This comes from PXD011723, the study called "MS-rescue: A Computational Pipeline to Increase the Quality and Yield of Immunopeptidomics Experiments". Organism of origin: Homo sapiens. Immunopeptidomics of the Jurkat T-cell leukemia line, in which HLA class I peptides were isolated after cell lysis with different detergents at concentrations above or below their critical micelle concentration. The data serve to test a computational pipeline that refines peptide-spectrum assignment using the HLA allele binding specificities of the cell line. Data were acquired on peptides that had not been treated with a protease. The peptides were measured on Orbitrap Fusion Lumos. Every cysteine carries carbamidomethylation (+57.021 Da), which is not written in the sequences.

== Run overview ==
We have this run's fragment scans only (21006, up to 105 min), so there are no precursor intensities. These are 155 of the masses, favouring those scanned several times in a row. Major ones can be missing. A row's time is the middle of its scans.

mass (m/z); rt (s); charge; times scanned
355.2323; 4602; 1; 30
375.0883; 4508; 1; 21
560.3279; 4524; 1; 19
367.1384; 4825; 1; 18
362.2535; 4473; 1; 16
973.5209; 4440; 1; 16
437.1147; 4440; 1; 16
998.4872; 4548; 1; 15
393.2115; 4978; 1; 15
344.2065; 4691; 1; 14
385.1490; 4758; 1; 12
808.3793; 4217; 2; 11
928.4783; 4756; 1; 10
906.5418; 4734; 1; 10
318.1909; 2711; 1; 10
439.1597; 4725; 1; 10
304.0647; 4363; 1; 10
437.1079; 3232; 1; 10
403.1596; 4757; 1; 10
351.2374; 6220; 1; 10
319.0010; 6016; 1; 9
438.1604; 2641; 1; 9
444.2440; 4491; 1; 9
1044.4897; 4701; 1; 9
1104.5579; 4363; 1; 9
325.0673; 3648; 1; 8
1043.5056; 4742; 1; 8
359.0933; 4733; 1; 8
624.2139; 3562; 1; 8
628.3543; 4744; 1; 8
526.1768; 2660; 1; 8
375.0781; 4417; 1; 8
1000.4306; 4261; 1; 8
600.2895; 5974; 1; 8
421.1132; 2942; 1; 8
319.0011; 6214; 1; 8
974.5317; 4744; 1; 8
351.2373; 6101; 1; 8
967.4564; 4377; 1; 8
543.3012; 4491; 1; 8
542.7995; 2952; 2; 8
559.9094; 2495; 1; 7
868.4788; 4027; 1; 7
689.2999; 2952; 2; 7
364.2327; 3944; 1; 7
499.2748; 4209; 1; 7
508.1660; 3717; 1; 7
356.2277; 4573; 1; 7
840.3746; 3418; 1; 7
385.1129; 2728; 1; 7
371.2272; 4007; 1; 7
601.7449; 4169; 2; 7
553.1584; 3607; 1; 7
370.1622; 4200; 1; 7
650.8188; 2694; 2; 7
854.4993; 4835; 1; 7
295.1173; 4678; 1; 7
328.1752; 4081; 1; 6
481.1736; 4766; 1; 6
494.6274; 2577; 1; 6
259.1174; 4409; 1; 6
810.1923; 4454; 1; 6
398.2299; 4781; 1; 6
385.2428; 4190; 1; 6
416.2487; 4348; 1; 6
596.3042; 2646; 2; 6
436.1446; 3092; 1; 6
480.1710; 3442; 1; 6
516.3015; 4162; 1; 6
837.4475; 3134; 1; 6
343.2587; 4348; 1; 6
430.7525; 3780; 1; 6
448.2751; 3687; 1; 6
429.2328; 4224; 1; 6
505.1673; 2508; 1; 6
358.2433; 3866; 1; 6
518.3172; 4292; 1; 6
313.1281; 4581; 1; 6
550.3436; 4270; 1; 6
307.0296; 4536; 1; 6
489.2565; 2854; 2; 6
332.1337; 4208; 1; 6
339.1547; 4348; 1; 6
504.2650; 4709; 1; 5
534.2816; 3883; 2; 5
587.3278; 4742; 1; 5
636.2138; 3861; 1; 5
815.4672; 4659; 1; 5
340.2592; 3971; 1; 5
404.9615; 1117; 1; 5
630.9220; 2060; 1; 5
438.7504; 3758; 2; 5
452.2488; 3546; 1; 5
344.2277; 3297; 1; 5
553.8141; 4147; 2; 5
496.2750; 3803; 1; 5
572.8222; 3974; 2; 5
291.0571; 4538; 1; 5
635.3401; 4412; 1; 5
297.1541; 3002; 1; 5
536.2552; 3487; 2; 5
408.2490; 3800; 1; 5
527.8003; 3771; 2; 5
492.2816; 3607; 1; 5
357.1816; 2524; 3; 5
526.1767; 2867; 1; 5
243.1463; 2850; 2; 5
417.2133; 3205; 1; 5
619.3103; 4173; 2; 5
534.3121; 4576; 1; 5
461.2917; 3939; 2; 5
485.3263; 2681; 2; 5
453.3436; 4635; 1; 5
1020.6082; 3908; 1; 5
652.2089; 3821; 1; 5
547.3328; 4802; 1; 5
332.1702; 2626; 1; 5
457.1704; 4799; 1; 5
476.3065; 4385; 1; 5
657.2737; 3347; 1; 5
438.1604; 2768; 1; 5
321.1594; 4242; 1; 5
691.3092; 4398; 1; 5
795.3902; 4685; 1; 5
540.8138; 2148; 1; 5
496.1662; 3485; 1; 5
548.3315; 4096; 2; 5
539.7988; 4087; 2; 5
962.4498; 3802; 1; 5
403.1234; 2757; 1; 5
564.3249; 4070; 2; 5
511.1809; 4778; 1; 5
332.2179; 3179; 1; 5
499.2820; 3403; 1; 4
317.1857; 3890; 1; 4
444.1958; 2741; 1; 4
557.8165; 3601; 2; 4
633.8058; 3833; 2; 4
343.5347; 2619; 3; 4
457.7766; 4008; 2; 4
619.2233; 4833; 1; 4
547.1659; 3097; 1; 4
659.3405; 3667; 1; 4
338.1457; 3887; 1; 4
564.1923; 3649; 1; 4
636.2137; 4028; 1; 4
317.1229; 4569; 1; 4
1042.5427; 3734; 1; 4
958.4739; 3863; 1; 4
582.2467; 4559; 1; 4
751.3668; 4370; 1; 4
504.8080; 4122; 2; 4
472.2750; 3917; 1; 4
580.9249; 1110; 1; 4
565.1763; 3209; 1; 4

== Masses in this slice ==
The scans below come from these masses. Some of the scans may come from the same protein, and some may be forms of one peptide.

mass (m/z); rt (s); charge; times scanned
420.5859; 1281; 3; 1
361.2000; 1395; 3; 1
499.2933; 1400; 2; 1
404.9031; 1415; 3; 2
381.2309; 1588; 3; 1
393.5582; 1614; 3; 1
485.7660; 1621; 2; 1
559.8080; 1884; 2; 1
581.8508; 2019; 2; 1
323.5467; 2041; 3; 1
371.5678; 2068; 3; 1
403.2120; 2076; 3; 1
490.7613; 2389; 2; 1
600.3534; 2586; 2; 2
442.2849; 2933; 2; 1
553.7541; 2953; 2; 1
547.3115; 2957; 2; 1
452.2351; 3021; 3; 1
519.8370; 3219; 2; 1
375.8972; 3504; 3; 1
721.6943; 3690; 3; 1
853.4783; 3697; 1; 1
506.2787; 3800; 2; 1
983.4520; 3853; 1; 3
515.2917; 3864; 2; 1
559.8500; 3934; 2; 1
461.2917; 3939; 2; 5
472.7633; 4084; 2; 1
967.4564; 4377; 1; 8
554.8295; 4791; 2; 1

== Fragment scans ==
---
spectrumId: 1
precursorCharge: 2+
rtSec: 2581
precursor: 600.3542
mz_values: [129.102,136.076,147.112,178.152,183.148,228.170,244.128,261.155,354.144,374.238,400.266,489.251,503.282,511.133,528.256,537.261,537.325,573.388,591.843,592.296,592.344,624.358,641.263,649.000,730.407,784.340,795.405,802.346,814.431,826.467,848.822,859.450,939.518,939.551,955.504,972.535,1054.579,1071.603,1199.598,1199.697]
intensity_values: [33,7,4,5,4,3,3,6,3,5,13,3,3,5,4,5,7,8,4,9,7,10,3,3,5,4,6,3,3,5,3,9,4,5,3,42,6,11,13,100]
Proposed peptide: KVLENIELNK (confident)
Source protein: Eukaryotic translation initiation factor 3 subunit L (EIF3L, Q9Y262)
Peak annotations:
mz,ion
129.102,y1-H2O
147.112,y1
228.170,b2
244.128,y2-NH3
261.155,y2
374.238,y3
503.282,y4
591.843,precursor-NH3^2
730.407,y6
826.467,b7
859.450,y7
939.551,b8
955.504,y8-NH3
972.535,y8
1054.579,y9-NH3
1071.603,y9
1199.697,precursor

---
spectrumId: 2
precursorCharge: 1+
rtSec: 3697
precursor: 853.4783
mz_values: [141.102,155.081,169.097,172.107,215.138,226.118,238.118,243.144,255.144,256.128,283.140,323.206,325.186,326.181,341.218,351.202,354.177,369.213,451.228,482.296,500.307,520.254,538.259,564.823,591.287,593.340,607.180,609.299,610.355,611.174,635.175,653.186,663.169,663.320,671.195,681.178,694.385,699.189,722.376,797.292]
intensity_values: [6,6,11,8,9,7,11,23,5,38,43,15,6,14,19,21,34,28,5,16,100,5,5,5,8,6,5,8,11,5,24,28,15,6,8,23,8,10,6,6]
Proposed peptide: APGQPGTIL (confident)
Source protein: Host cell factor 1 (HCFC1, P51610)
Peak annotations:
mz,ion
141.102,a2
169.097,b2
226.118,b3
238.118,internal PGT-H2O
256.128,internal PGT
283.140,internal PGQ
326.181,a4
354.177,b4
369.213,internal PGTI
451.228,b5
482.296,y5-H2O
500.307,y5
538.259,internal PGQPGT
591.287,b7-H2O
609.299,b7
610.355,y6-H2O
694.385,a8
722.376,b8

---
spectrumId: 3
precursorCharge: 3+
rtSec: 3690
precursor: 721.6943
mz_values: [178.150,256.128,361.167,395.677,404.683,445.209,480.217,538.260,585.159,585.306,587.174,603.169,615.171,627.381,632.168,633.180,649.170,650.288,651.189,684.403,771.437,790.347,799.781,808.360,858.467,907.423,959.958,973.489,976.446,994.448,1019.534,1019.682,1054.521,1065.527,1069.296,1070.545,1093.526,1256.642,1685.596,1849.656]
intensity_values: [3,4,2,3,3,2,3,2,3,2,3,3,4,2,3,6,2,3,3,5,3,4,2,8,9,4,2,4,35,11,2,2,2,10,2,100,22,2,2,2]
Proposed peptide: RTDYNASVSVPDSSGPERIL (confident)
Source protein: Heterogeneous nuclear ribonucleoprotein K (HNRNPK, P61978)
Peak annotations:
mz,ion
361.167,b6^2
395.677,b7-H2O^2
404.683,b7^2
445.209,b8-H2O^2
538.260,b10-H2O^2
585.306,y11^2
627.381,y5
650.288,b5
684.403,y6
771.437,y7
790.347,b7-H2O
808.360,b7
858.467,y8
907.423,b8
959.958,b18^2
973.489,y9
976.446,b9-H2O
994.448,b9
1065.527,a10
1070.545,y10
1093.526,b10
1256.642,y12

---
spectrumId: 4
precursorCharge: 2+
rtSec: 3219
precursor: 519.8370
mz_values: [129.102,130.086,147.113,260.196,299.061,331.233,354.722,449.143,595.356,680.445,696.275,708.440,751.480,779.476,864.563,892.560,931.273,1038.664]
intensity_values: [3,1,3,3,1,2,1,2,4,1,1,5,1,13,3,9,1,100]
Proposed peptide: RLPEVIALK (probable)
Source protein: Serine palmitoyltransferase 2 (SPTLC2, O15270)
Peak annotations:
mz,ion
129.102,y1-H2O
130.086,y1-NH3
147.113,y1
260.196,y2
331.233,y3
354.722,b6^2
595.356,b5
680.445,a6
708.440,b6
751.480,a7
779.476,b7
864.563,a8
892.560,b8
1038.664,precursor

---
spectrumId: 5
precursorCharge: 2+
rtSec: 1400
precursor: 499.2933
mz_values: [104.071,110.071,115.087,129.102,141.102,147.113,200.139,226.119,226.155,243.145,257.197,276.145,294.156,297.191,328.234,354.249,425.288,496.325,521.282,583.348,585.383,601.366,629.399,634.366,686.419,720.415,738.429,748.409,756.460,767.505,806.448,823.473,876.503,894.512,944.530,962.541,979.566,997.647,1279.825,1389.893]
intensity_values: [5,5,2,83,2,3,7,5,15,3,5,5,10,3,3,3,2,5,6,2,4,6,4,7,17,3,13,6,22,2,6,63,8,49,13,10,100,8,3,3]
Proposed peptide: no reliable match

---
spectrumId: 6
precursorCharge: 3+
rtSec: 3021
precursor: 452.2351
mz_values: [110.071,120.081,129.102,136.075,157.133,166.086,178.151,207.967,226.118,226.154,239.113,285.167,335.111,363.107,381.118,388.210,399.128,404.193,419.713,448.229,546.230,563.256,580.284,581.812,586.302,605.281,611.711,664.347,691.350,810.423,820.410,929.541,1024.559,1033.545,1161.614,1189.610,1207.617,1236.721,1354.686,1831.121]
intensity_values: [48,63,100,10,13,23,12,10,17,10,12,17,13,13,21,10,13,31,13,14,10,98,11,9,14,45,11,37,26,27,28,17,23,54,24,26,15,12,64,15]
Proposed peptide: RQYDKFLTHF (confident)
Source protein: F-box only protein 33 (FBXO33, Q7Z6M2)
Peak annotations:
mz,ion
110.071,imm H
120.081,imm F
136.075,imm Y
166.086,y1
239.113,internal TH
285.167,b2
388.210,y6-NH3^2
404.193,y3
419.713,b6^2
448.229,b3
546.230,b4-NH3
563.256,b4
586.302,b9-H2O^2
664.347,y5
691.350,b5
820.410,b6-H2O
1161.614,a9
1189.610,b9
1354.686,precursor

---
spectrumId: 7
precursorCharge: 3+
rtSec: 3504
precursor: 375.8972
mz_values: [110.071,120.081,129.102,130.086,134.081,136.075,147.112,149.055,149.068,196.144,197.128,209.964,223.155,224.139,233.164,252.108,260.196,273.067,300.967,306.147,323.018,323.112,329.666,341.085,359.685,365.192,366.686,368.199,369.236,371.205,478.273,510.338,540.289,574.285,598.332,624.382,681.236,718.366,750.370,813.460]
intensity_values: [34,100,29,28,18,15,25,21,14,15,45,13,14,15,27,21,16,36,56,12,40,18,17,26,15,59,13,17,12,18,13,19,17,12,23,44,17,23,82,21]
Proposed peptide: QLFINHILK (confident)
Source protein: Oxysterol-binding protein-related protein 5 (OSBPL5, Q9H0X9)
Peak annotations:
mz,ion
110.071,imm H
120.081,imm F
129.102,y1-H2O
130.086,y1-NH3
147.112,y1
224.139,b2-H2O
260.196,y2
365.192,internal INH
368.199,b6-H2O^2
369.236,y6^2
371.205,b3-H2O
478.273,internal INHI
510.338,y4
598.332,b5-H2O
624.382,y5

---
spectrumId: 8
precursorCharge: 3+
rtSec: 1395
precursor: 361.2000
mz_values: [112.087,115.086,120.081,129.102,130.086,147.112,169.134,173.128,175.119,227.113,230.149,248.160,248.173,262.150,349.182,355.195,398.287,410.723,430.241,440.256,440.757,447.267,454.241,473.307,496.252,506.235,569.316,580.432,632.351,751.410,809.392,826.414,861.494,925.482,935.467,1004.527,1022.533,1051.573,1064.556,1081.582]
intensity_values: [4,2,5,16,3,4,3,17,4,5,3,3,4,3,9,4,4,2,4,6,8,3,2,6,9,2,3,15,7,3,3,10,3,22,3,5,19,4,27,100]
Proposed peptide: RVSSRFSSR (likely); SSRVRFSSR (unlikely)
Source protein: Arginine/serine-rich protein 1 (RSRP1, Q9BUV0), if the peptide is right
Peak annotations (top candidate):
mz,ion
112.087,imm R-NH3
120.081,b2-NH3^2
175.119,y1
262.150,y2
349.182,y3
355.195,precursor-H2O^3
410.723,b7^2
430.241,b4
454.241,b8^2
496.252,y4
569.316,b5-NH3
809.392,y7-NH3
826.414,y7
925.482,y8
1081.582,precursor

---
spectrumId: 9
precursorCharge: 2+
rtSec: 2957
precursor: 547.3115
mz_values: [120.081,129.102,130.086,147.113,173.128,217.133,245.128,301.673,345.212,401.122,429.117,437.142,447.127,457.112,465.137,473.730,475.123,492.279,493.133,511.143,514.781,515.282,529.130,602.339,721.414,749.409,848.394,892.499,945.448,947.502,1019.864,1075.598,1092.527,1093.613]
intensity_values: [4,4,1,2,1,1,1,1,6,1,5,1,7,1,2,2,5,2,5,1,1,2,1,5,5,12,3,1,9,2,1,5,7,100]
Proposed peptide: RVAFQFPTK (probable)
Source protein: Cell division cycle-associated 7-like protein (CDCA7L, Q96GN5)
Peak annotations:
mz,ion
120.081,imm F
129.102,y1-H2O
130.086,y1-NH3
147.113,y1
301.673,b5^2
345.212,y3
492.279,y4
602.339,b5
721.414,a6
749.409,b6
947.502,b8
1093.613,precursor

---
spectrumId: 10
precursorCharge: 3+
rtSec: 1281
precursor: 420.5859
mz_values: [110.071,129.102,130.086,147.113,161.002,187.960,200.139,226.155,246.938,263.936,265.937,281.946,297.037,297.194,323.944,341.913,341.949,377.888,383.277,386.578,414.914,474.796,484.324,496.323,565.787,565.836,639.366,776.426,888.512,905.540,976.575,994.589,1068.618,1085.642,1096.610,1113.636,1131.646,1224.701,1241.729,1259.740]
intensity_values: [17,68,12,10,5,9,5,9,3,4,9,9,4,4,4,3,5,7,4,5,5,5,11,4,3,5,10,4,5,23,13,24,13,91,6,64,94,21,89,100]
Proposed peptide: RLLTHQRAHK (confident)
Source protein: Condensin-2 complex subunit H2 (NCAPH2, Q6IBW4)
Peak annotations:
mz,ion
110.071,imm H
129.102,y1-H2O
130.086,y1-NH3
147.113,y1
383.277,b3
414.914,precursor-NH3^3
484.324,b4
639.366,y5
776.426,y6
888.512,b7-NH3
905.540,b7
976.575,b8
1085.642,a9
1096.610,b9-NH3
1113.636,b9
1259.740,precursor

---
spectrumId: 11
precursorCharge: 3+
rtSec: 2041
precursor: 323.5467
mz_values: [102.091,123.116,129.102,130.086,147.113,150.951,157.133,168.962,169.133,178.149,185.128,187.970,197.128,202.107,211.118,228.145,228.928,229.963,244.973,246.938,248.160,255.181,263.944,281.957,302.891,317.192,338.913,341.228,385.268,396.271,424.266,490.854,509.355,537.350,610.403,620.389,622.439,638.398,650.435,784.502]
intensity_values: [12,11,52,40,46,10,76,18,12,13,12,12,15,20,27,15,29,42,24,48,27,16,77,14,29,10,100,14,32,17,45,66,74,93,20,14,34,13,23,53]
Proposed peptide: ALARPVLTK (probable)
Source protein: Chromatin target of PRMT1 protein (CHTOP, Q9Y3Y2)
Peak annotations:
mz,ion
129.102,y1-H2O
130.086,y1-NH3
147.113,y1
157.133,a2
185.128,b2
248.160,y2
784.502,y7

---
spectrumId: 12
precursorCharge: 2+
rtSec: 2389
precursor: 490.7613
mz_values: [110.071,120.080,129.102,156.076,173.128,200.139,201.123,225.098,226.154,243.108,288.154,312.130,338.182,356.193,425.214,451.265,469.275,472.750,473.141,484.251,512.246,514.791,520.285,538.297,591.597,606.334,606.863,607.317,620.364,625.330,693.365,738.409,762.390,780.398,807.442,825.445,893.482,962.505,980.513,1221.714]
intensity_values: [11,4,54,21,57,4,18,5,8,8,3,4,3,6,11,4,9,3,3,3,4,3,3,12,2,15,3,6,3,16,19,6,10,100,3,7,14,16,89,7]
Proposed peptide: SLSSHLLSH (confident)
Source protein: Zinc finger protein 697 (ZNF697, Q5TEC3)
Peak annotations:
mz,ion
110.071,imm H
156.076,y1
173.128,a2
201.123,b2
225.098,y2-H2O
243.108,y2
288.154,b3
312.130,internal SSH
338.182,y3-H2O
356.193,y3
425.214,internal LSSH
451.265,y4-H2O
469.275,y4
484.251,a5
512.246,b5
606.334,y5
607.317,b6-H2O
625.330,b6
693.365,y6
738.409,b7
762.390,y7-H2O
780.398,y7
825.445,b8
893.482,y8
980.513,precursor

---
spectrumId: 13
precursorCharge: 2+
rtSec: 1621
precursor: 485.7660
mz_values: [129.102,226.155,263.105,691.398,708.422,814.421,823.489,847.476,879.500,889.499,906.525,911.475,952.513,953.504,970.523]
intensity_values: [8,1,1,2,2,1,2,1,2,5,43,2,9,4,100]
Proposed peptide: RPQLGRPM[+15.9949] (probable)
Source protein: Cytochrome c oxidase subunit 6A1, mitochondrial (COX6A1, P12074)
Peak annotations:
mz,ion
263.105,y2
691.398,b6-NH3
708.422,b6
814.421,y7
970.523,precursor

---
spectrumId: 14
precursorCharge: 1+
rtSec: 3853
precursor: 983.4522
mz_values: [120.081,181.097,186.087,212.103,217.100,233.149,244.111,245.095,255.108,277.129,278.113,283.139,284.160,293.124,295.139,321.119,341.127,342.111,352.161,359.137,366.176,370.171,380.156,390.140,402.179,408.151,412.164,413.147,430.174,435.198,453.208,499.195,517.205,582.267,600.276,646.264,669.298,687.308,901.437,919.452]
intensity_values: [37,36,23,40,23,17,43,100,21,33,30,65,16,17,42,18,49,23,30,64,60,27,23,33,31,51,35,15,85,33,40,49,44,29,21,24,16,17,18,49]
Proposed peptide: M[+15.9949]PNASFSTL (confident)
Source protein: T cell receptor beta variable 12-3 (TRBV12-3, P01733) (or a close relative)
Peak annotations:
mz,ion
120.081,imm F
181.097,b2-CH4SO
217.100,a2
233.149,y2
245.095,b2
283.139,internal PNA
295.139,b3-CH4SO
359.137,b3
366.176,b4-CH4SO
370.171,internal PNAS
402.179,a4
412.164,b4-H2O
413.147,b4-NH3
430.174,b4
453.208,b5-CH4SO
499.195,b5-H2O
517.205,b5
600.276,b6-CH4SO
646.264,b6-H2O
687.308,b7-CH4SO
919.452,precursor-CH4SO

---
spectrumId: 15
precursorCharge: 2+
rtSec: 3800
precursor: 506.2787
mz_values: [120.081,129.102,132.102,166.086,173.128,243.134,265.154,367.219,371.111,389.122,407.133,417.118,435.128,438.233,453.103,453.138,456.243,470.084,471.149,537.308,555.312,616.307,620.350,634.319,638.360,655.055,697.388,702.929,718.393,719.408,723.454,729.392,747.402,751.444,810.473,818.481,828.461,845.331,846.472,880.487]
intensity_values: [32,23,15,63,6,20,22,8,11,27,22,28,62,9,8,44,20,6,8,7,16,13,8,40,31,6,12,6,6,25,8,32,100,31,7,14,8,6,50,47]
Proposed peptide: none found

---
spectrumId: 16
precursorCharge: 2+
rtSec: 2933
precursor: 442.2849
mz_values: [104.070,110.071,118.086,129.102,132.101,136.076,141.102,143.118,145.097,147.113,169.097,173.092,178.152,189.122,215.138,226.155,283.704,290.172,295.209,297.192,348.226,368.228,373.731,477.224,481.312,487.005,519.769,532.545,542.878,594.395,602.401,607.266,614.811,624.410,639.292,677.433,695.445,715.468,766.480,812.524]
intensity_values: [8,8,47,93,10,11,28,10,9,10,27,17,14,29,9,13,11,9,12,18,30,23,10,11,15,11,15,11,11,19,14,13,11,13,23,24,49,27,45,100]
Proposed peptide: APAKIITAV (confident)
Source protein: Host cell factor 1 (HCFC1, P51610)
Peak annotations:
mz,ion
118.086,y1
141.102,a2
145.097,internal TA-CO
169.097,b2
173.092,internal TA
189.122,y2
215.138,internal IT
290.172,y3
297.192,internal PAK
348.226,b7^2
368.228,b4
481.312,b5
594.395,b6
624.410,internal PAKIIT
677.433,b7-H2O
695.445,b7
715.468,y7
766.480,b8
812.524,y8

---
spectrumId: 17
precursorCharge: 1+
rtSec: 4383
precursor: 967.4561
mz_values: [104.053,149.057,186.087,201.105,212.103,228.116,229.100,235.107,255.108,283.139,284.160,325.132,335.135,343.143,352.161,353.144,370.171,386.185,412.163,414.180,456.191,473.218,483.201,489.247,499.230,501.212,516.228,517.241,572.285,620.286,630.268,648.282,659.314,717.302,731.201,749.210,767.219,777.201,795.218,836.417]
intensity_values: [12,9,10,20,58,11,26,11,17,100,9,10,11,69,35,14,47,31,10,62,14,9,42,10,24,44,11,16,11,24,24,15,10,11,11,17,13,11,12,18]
Compared with scan 14, the neutral mass is about 16.00 Da lighter. Moved by the same mass: that scan's b2 to 229.100, b3 to 343.143, b4 to 414.180, b5 to 501.212.
Proposed peptide: MPNASFSTL (confident)
Source protein: T cell receptor beta variable 12-3 (TRBV12-3, P01733) (or a close relative)
Peak annotations:
mz,ion
104.053,imm M
201.105,a2
229.100,b2
283.139,internal PNA
343.143,b3
370.171,internal PNAS
386.185,a4
414.180,b4
473.218,a5
483.201,b5-H2O
501.212,b5
517.241,internal PNASF
620.286,a6
630.268,b6-H2O
648.282,b6
717.302,b7-H2O
836.417,y8

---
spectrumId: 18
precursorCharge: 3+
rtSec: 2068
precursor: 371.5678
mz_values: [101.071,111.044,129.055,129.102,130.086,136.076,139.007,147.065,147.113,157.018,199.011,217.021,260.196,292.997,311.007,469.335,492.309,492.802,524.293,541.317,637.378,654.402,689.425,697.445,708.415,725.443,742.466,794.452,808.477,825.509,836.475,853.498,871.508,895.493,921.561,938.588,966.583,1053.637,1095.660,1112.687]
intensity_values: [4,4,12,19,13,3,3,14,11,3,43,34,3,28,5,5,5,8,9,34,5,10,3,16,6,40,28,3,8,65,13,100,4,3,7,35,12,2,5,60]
Proposed peptide: RIRDLAQLK (confident)
Source protein: Signal transducer and activator of transcription 6 (STAT6, P42226)
Peak annotations:
mz,ion
101.071,imm Q
129.102,y1-H2O
130.086,y1-NH3
147.113,y1
260.196,y2
524.293,b4-NH3
541.317,b4
637.378,b5-NH3
654.402,b5
697.445,a6
708.415,b6-NH3
725.443,b6
825.509,a7
836.475,b7-NH3
853.498,b7
938.588,a8
966.583,b8
1112.687,precursor

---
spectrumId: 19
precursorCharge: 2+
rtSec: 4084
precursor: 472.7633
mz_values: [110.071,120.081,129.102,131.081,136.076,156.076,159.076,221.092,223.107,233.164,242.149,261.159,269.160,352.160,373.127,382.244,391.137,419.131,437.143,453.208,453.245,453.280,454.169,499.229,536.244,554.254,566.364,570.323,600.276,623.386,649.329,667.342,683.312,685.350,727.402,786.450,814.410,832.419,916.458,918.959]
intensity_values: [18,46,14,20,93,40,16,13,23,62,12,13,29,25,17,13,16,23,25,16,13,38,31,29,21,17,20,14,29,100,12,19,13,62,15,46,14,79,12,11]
Proposed peptide: ASYGLALLH (confident)
Source protein: Transmembrane protein 187 (TMEM187, Q14656)
Peak annotations:
mz,ion
110.071,imm H
131.081,a2
136.076,imm Y
156.076,y1
159.076,b2
242.149,internal GLA
269.160,y2
382.244,y3
453.280,y4
566.364,y5
623.386,y6
786.450,y7

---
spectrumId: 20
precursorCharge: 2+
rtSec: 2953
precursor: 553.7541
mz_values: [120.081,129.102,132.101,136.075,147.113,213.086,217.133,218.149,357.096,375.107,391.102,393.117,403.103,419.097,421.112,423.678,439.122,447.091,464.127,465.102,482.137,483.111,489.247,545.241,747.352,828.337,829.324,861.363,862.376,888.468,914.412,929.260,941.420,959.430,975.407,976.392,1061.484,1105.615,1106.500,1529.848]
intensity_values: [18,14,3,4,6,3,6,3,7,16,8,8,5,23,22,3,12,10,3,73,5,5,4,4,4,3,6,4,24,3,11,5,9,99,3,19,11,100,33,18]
Proposed peptide: FPDEKEDNL (confident)
Source protein: Exosome complex component 10 (EXOSC10, Q01780)
Peak annotations:
mz,ion
120.081,imm F
132.101,y1
217.133,a2
545.241,precursor-NH3^2
747.352,y6
861.363,b7
862.376,y7
941.420,y8-H2O
959.430,y8
975.407,b8
1106.500,precursor

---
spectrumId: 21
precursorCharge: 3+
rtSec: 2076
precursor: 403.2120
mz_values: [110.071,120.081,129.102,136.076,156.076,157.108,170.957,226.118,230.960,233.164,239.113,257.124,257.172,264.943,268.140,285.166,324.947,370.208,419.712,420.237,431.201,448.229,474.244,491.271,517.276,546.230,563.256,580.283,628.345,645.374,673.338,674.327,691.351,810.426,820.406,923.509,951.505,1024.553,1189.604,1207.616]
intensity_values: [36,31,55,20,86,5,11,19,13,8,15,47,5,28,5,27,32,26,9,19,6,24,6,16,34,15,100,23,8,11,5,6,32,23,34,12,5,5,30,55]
Against scan 6, the neutral mass is about 147.07 Da lighter. Recurring here: that scan's b2, b3, b4, b5 and b6^2. Moved by the same mass: scan 6's y3 to 257.124 (y2 here), y5 to 517.276 (y4 here).
Proposed peptide: RQYDKFLTH (confident)
Source protein: F-box only protein 33 (FBXO33, Q7Z6M2)
Peak annotations:
mz,ion
110.071,imm H
120.081,imm F
136.076,imm Y
156.076,y1
239.113,y2-H2O
257.124,y2
257.172,a2
268.140,b2-NH3
285.166,b2
370.208,y3
419.712,b6^2
420.237,a3
431.201,b3-NH3
448.229,b3
517.276,y4
546.230,b4-NH3
563.256,b4
628.345,y5-NH3
645.374,y5
673.338,b5-H2O
674.327,b5-NH3
691.351,b5
820.406,b6-H2O
923.509,a7
951.505,b7
1207.616,precursor

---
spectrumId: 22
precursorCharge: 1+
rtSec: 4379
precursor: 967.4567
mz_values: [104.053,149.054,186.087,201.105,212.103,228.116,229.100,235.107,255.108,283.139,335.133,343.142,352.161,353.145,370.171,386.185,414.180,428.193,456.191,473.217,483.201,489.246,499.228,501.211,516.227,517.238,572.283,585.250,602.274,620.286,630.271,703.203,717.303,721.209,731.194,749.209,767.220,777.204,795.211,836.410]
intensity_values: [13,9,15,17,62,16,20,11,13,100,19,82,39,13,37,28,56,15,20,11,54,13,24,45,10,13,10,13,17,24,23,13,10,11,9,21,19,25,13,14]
Same precursor as scan 17 and at about the same time. Shared peaks include scan 17's b2, b3, b4, b5 and y8.
Proposed peptide: MPNASFSTL (confident)
Source protein: T cell receptor beta variable 12-3 (TRBV12-3, P01733) (or a close relative)
Peak annotations:
mz,ion
104.053,imm M
201.105,a2
229.100,b2
283.139,internal PNA
343.142,b3
370.171,internal PNAS
386.185,a4
414.180,b4
473.217,a5
483.201,b5-H2O
501.211,b5
517.238,internal PNASF
630.271,b6-H2O
717.303,b7-H2O
836.410,y8

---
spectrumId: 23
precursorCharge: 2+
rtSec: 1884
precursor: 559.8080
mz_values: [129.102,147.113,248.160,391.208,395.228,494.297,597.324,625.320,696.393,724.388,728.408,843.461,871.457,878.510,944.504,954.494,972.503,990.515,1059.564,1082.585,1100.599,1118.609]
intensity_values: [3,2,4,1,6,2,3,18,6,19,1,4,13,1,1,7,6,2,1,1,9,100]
Proposed peptide: RAYPHVFTK (confident)
Source protein: Cytochrome b-c1 complex subunit 8 (UQCRQ, O14949)
Peak annotations:
mz,ion
129.102,y1-H2O
147.113,y1
248.160,y2
391.208,b3
395.228,y3
494.297,y4
597.324,a5
625.320,b5
696.393,a6
724.388,b6
728.408,y6
843.461,a7
871.457,b7
944.504,y8-H2O
954.494,b8-H2O
972.503,b8
1118.609,precursor

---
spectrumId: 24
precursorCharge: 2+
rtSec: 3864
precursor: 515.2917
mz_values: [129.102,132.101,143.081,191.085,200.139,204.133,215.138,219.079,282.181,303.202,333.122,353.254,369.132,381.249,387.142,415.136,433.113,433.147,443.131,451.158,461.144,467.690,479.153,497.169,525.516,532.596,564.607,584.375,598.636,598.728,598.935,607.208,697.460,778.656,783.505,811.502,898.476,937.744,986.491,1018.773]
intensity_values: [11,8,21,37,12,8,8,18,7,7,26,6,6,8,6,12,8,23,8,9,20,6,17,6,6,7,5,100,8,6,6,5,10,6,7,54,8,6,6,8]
Proposed peptide: SMNIPALVGK (confident)
Source protein: Serine palmitoyltransferase 2 (SPTLC2, O15270) (or a close relative)
Peak annotations:
mz,ion
129.102,y1-H2O
191.085,a2
204.133,y2
219.079,b2
282.181,internal IPA
303.202,y3
333.122,b3
381.249,internal PALV
584.375,y6
697.460,y7
811.502,y8

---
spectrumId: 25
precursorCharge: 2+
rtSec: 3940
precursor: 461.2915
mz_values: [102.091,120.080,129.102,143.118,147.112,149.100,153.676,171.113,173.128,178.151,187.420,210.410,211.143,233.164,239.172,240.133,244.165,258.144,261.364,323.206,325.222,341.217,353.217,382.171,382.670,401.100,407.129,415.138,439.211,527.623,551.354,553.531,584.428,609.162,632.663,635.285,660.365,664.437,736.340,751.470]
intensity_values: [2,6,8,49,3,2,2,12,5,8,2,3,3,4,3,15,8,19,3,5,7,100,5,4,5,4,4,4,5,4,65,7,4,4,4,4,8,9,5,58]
Proposed peptide: GLSLPLPPK (confident)
Source protein: PX domain-containing protein kinase-like protein (PXK, Q7Z7A4)
Peak annotations:
mz,ion
129.102,y1-H2O
143.118,a2
147.112,y1
171.113,b2
211.143,internal LP
240.133,b3-H2O
244.165,y2
258.144,b3
323.206,y3-H2O
341.217,y3
353.217,b4-H2O
551.354,y5
664.437,y6
751.470,y7

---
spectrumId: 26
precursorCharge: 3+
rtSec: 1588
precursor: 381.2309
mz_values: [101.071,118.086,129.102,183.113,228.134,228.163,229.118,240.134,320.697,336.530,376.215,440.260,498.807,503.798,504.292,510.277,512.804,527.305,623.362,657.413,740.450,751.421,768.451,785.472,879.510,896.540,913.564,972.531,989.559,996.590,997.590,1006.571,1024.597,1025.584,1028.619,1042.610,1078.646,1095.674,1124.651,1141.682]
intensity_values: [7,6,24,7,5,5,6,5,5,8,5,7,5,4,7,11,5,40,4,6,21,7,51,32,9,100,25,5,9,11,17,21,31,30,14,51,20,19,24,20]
Proposed peptide: RVRDIQKQV (confident)
Source protein: Delta(24)-sterol reductase (DHCR24, Q15392)
Peak annotations:
mz,ion
101.071,imm Q
118.086,y1
228.134,y2-H2O
229.118,y2-NH3
320.697,b5^2
376.215,b6-NH3^2
440.260,b7-NH3^2
503.798,b8-H2O^2
504.292,b8-NH3^2
510.277,b4-NH3
512.804,b8^2
527.305,b4
623.362,b5-NH3
740.450,a6
751.421,b6-NH3
768.451,b6
879.510,b7-NH3
896.540,b7
1024.597,b8
1141.682,precursor

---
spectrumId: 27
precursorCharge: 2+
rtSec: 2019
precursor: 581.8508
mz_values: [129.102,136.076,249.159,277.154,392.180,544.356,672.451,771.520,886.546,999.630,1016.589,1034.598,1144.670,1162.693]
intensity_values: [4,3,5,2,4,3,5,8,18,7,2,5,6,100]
Proposed peptide: YLDVKQRLK (confident)
Source protein: ATP-binding cassette sub-family E member 1 (ABCE1, P61221)
Peak annotations:
mz,ion
129.102,y1-H2O
136.076,imm Y
249.159,a2
277.154,b2
392.180,b3
544.356,y4
672.451,y5
771.520,y6
886.546,y7
999.630,y8
1016.589,b8
1162.693,precursor

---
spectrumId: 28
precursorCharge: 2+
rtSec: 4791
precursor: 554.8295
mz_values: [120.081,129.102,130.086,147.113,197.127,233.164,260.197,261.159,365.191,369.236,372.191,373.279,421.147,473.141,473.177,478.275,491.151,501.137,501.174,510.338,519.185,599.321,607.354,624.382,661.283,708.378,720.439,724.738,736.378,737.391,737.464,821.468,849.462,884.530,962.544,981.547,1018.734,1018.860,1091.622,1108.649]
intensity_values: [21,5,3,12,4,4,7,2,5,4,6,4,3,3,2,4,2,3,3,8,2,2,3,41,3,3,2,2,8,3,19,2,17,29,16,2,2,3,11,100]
Relative to scan 7, the neutral mass is about 17.03 Da lighter. The peaks in common include that scan's y1, y2, y4, y5 and y6^2.
Proposed peptide: [-17.0265]-QLFINHILK (confident)
Source protein: Oxysterol-binding protein-related protein 5 (OSBPL5, Q9H0X9)
Peak annotations:
mz,ion
120.081,imm F
129.102,y1-H2O
130.086,y1-NH3
147.113,y1
197.127,a2
233.164,internal LF-CO
260.197,y2
261.159,internal LF
365.191,internal INH
369.236,y6^2
372.191,b3
373.279,y3
478.275,internal INHI
510.338,y4
599.321,b5
607.354,y5-NH3
624.382,y5
708.378,a6
720.439,y6-NH3
736.378,b6
737.464,y6
821.468,a7
849.462,b7
884.530,y7
962.544,b8
1108.649,precursor

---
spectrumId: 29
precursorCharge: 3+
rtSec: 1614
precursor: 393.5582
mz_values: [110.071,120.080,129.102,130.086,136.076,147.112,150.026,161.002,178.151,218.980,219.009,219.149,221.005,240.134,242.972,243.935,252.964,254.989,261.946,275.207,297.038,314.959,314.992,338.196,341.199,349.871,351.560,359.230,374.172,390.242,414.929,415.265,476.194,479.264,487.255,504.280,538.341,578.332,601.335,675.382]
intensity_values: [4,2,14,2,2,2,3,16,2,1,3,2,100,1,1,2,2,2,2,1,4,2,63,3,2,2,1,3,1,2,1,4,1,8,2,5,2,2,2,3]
Proposed peptide: KVFEPVGM[+15.9949]KK (probable)
Source protein: DEP domain-containing protein 4 (DEPDC4, Q8N2C3)
Peak annotations:
mz,ion
120.080,imm F
129.102,y1-H2O
130.086,y1-NH3
147.112,y1
240.134,y4^2
275.207,y2
338.196,y6^2
415.265,y4-CH4SO
479.264,y4
487.255,b4-NH3
504.280,b4
578.332,y5
601.335,b5
675.382,y6

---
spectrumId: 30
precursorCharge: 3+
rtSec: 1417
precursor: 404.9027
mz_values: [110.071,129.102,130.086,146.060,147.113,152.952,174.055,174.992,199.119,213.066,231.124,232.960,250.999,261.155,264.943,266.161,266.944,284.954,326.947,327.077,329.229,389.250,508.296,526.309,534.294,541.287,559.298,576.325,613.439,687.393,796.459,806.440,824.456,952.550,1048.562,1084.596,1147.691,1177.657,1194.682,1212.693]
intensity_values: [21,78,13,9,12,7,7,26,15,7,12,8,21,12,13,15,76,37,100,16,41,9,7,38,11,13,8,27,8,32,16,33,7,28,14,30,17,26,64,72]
Proposed peptide: not identified

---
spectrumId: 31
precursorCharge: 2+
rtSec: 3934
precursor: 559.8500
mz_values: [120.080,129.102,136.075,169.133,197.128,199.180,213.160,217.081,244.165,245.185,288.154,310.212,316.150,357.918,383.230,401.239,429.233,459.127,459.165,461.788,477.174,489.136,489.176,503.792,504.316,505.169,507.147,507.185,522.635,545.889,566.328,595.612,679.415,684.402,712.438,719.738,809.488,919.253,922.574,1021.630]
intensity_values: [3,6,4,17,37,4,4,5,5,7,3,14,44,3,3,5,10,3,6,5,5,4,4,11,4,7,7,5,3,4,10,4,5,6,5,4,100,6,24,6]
Proposed peptide: PVLPAGLQVPK (confident)
Source protein: Exosome complex component 10 (EXOSC10, Q01780)
Peak annotations:
mz,ion
129.102,y1-H2O
169.133,a2
197.128,b2
213.160,internal VL
244.165,y2
310.212,b3
461.788,y9^2
566.328,internal PAGLQV
712.438,y7
809.488,y8
922.574,y9
1021.630,y10

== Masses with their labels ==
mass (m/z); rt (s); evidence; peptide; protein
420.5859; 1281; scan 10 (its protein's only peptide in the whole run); RLLTHQRAHK; NCAPH2 (rests on one peptide)
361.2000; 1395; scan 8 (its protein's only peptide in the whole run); RVSSRFSSR (uncertain); RSRP1, if the peptide is right (rests on one peptide)
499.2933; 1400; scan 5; unassigned; -
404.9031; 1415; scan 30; unassigned; -
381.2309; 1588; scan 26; RVRDIQKQV; DHCR24
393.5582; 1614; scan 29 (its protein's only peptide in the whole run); KVFEPVGM[+15.9949]KK; DEPDC4 (rests on one peptide)
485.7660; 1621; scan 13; RPQLGRPM[+15.9949]; COX6A1
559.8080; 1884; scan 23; RAYPHVFTK; UQCRQ
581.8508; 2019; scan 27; YLDVKQRLK; ABCE1
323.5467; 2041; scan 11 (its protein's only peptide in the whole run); ALARPVLTK; CHTOP (rests on one peptide)
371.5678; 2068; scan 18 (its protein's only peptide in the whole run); RIRDLAQLK; STAT6 (rests on one peptide)
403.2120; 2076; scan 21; RQYDKFLTH; FBXO33
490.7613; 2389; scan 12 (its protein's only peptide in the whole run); SLSSHLLSH; ZNF697 (rests on one peptide)
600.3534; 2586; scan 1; KVLENIELNK; EIF3L
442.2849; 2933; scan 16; APAKIITAV; HCFC1
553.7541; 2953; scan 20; FPDEKEDNL; EXOSC10
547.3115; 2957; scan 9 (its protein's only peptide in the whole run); RVAFQFPTK; CDCA7L (rests on one peptide)
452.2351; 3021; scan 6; RQYDKFLTHF; FBXO33
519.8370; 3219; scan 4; RLPEVIALK; SPTLC2
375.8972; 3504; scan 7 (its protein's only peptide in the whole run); QLFINHILK; OSBPL5 (rests on one peptide)
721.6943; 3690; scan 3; RTDYNASVSVPDSSGPERIL; HNRNPK
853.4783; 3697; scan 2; APGQPGTIL; HCFC1
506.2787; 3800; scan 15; unassigned; -
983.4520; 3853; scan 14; M[+15.9949]PNASFSTL; TRBV12-3 (or a close relative)
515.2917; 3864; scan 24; SMNIPALVGK; SPTLC2 (or a close relative)
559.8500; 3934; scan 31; PVLPAGLQVPK; EXOSC10
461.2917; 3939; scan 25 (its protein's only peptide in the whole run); GLSLPLPPK; PXK (rests on one peptide)
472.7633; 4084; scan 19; ASYGLALLH; TMEM187
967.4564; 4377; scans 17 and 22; MPNASFSTL; TRBV12-3 (or a close relative)
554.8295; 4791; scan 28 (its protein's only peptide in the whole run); [-17.0265]-QLFINHILK; OSBPL5 (rests on one peptide)

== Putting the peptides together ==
- Scans 2 and 16: 2 peptides of Host cell factor 1 (HCFC1, P51610). These scans cover residues 810-818 and 838-846 of its 2035 residues.
- Scans 4 and 24: 2 peptides of Serine palmitoyltransferase 2 (SPTLC2, O15270). These scans cover residues 243-252 and 326-334 of its 562 residues. 1 of the peptides could also come from a close relative.
- Scans 6 and 21: 2 peptides of F-box only protein 33 (FBXO33, Q7Z6M2). These scans cover residues 416-425 of its 555 residues.
- Scans 20 and 31: 2 peptides of Exosome complex component 10 (EXOSC10, Q01780). These scans cover residues 140-150 and 638-646 of its 885 residues.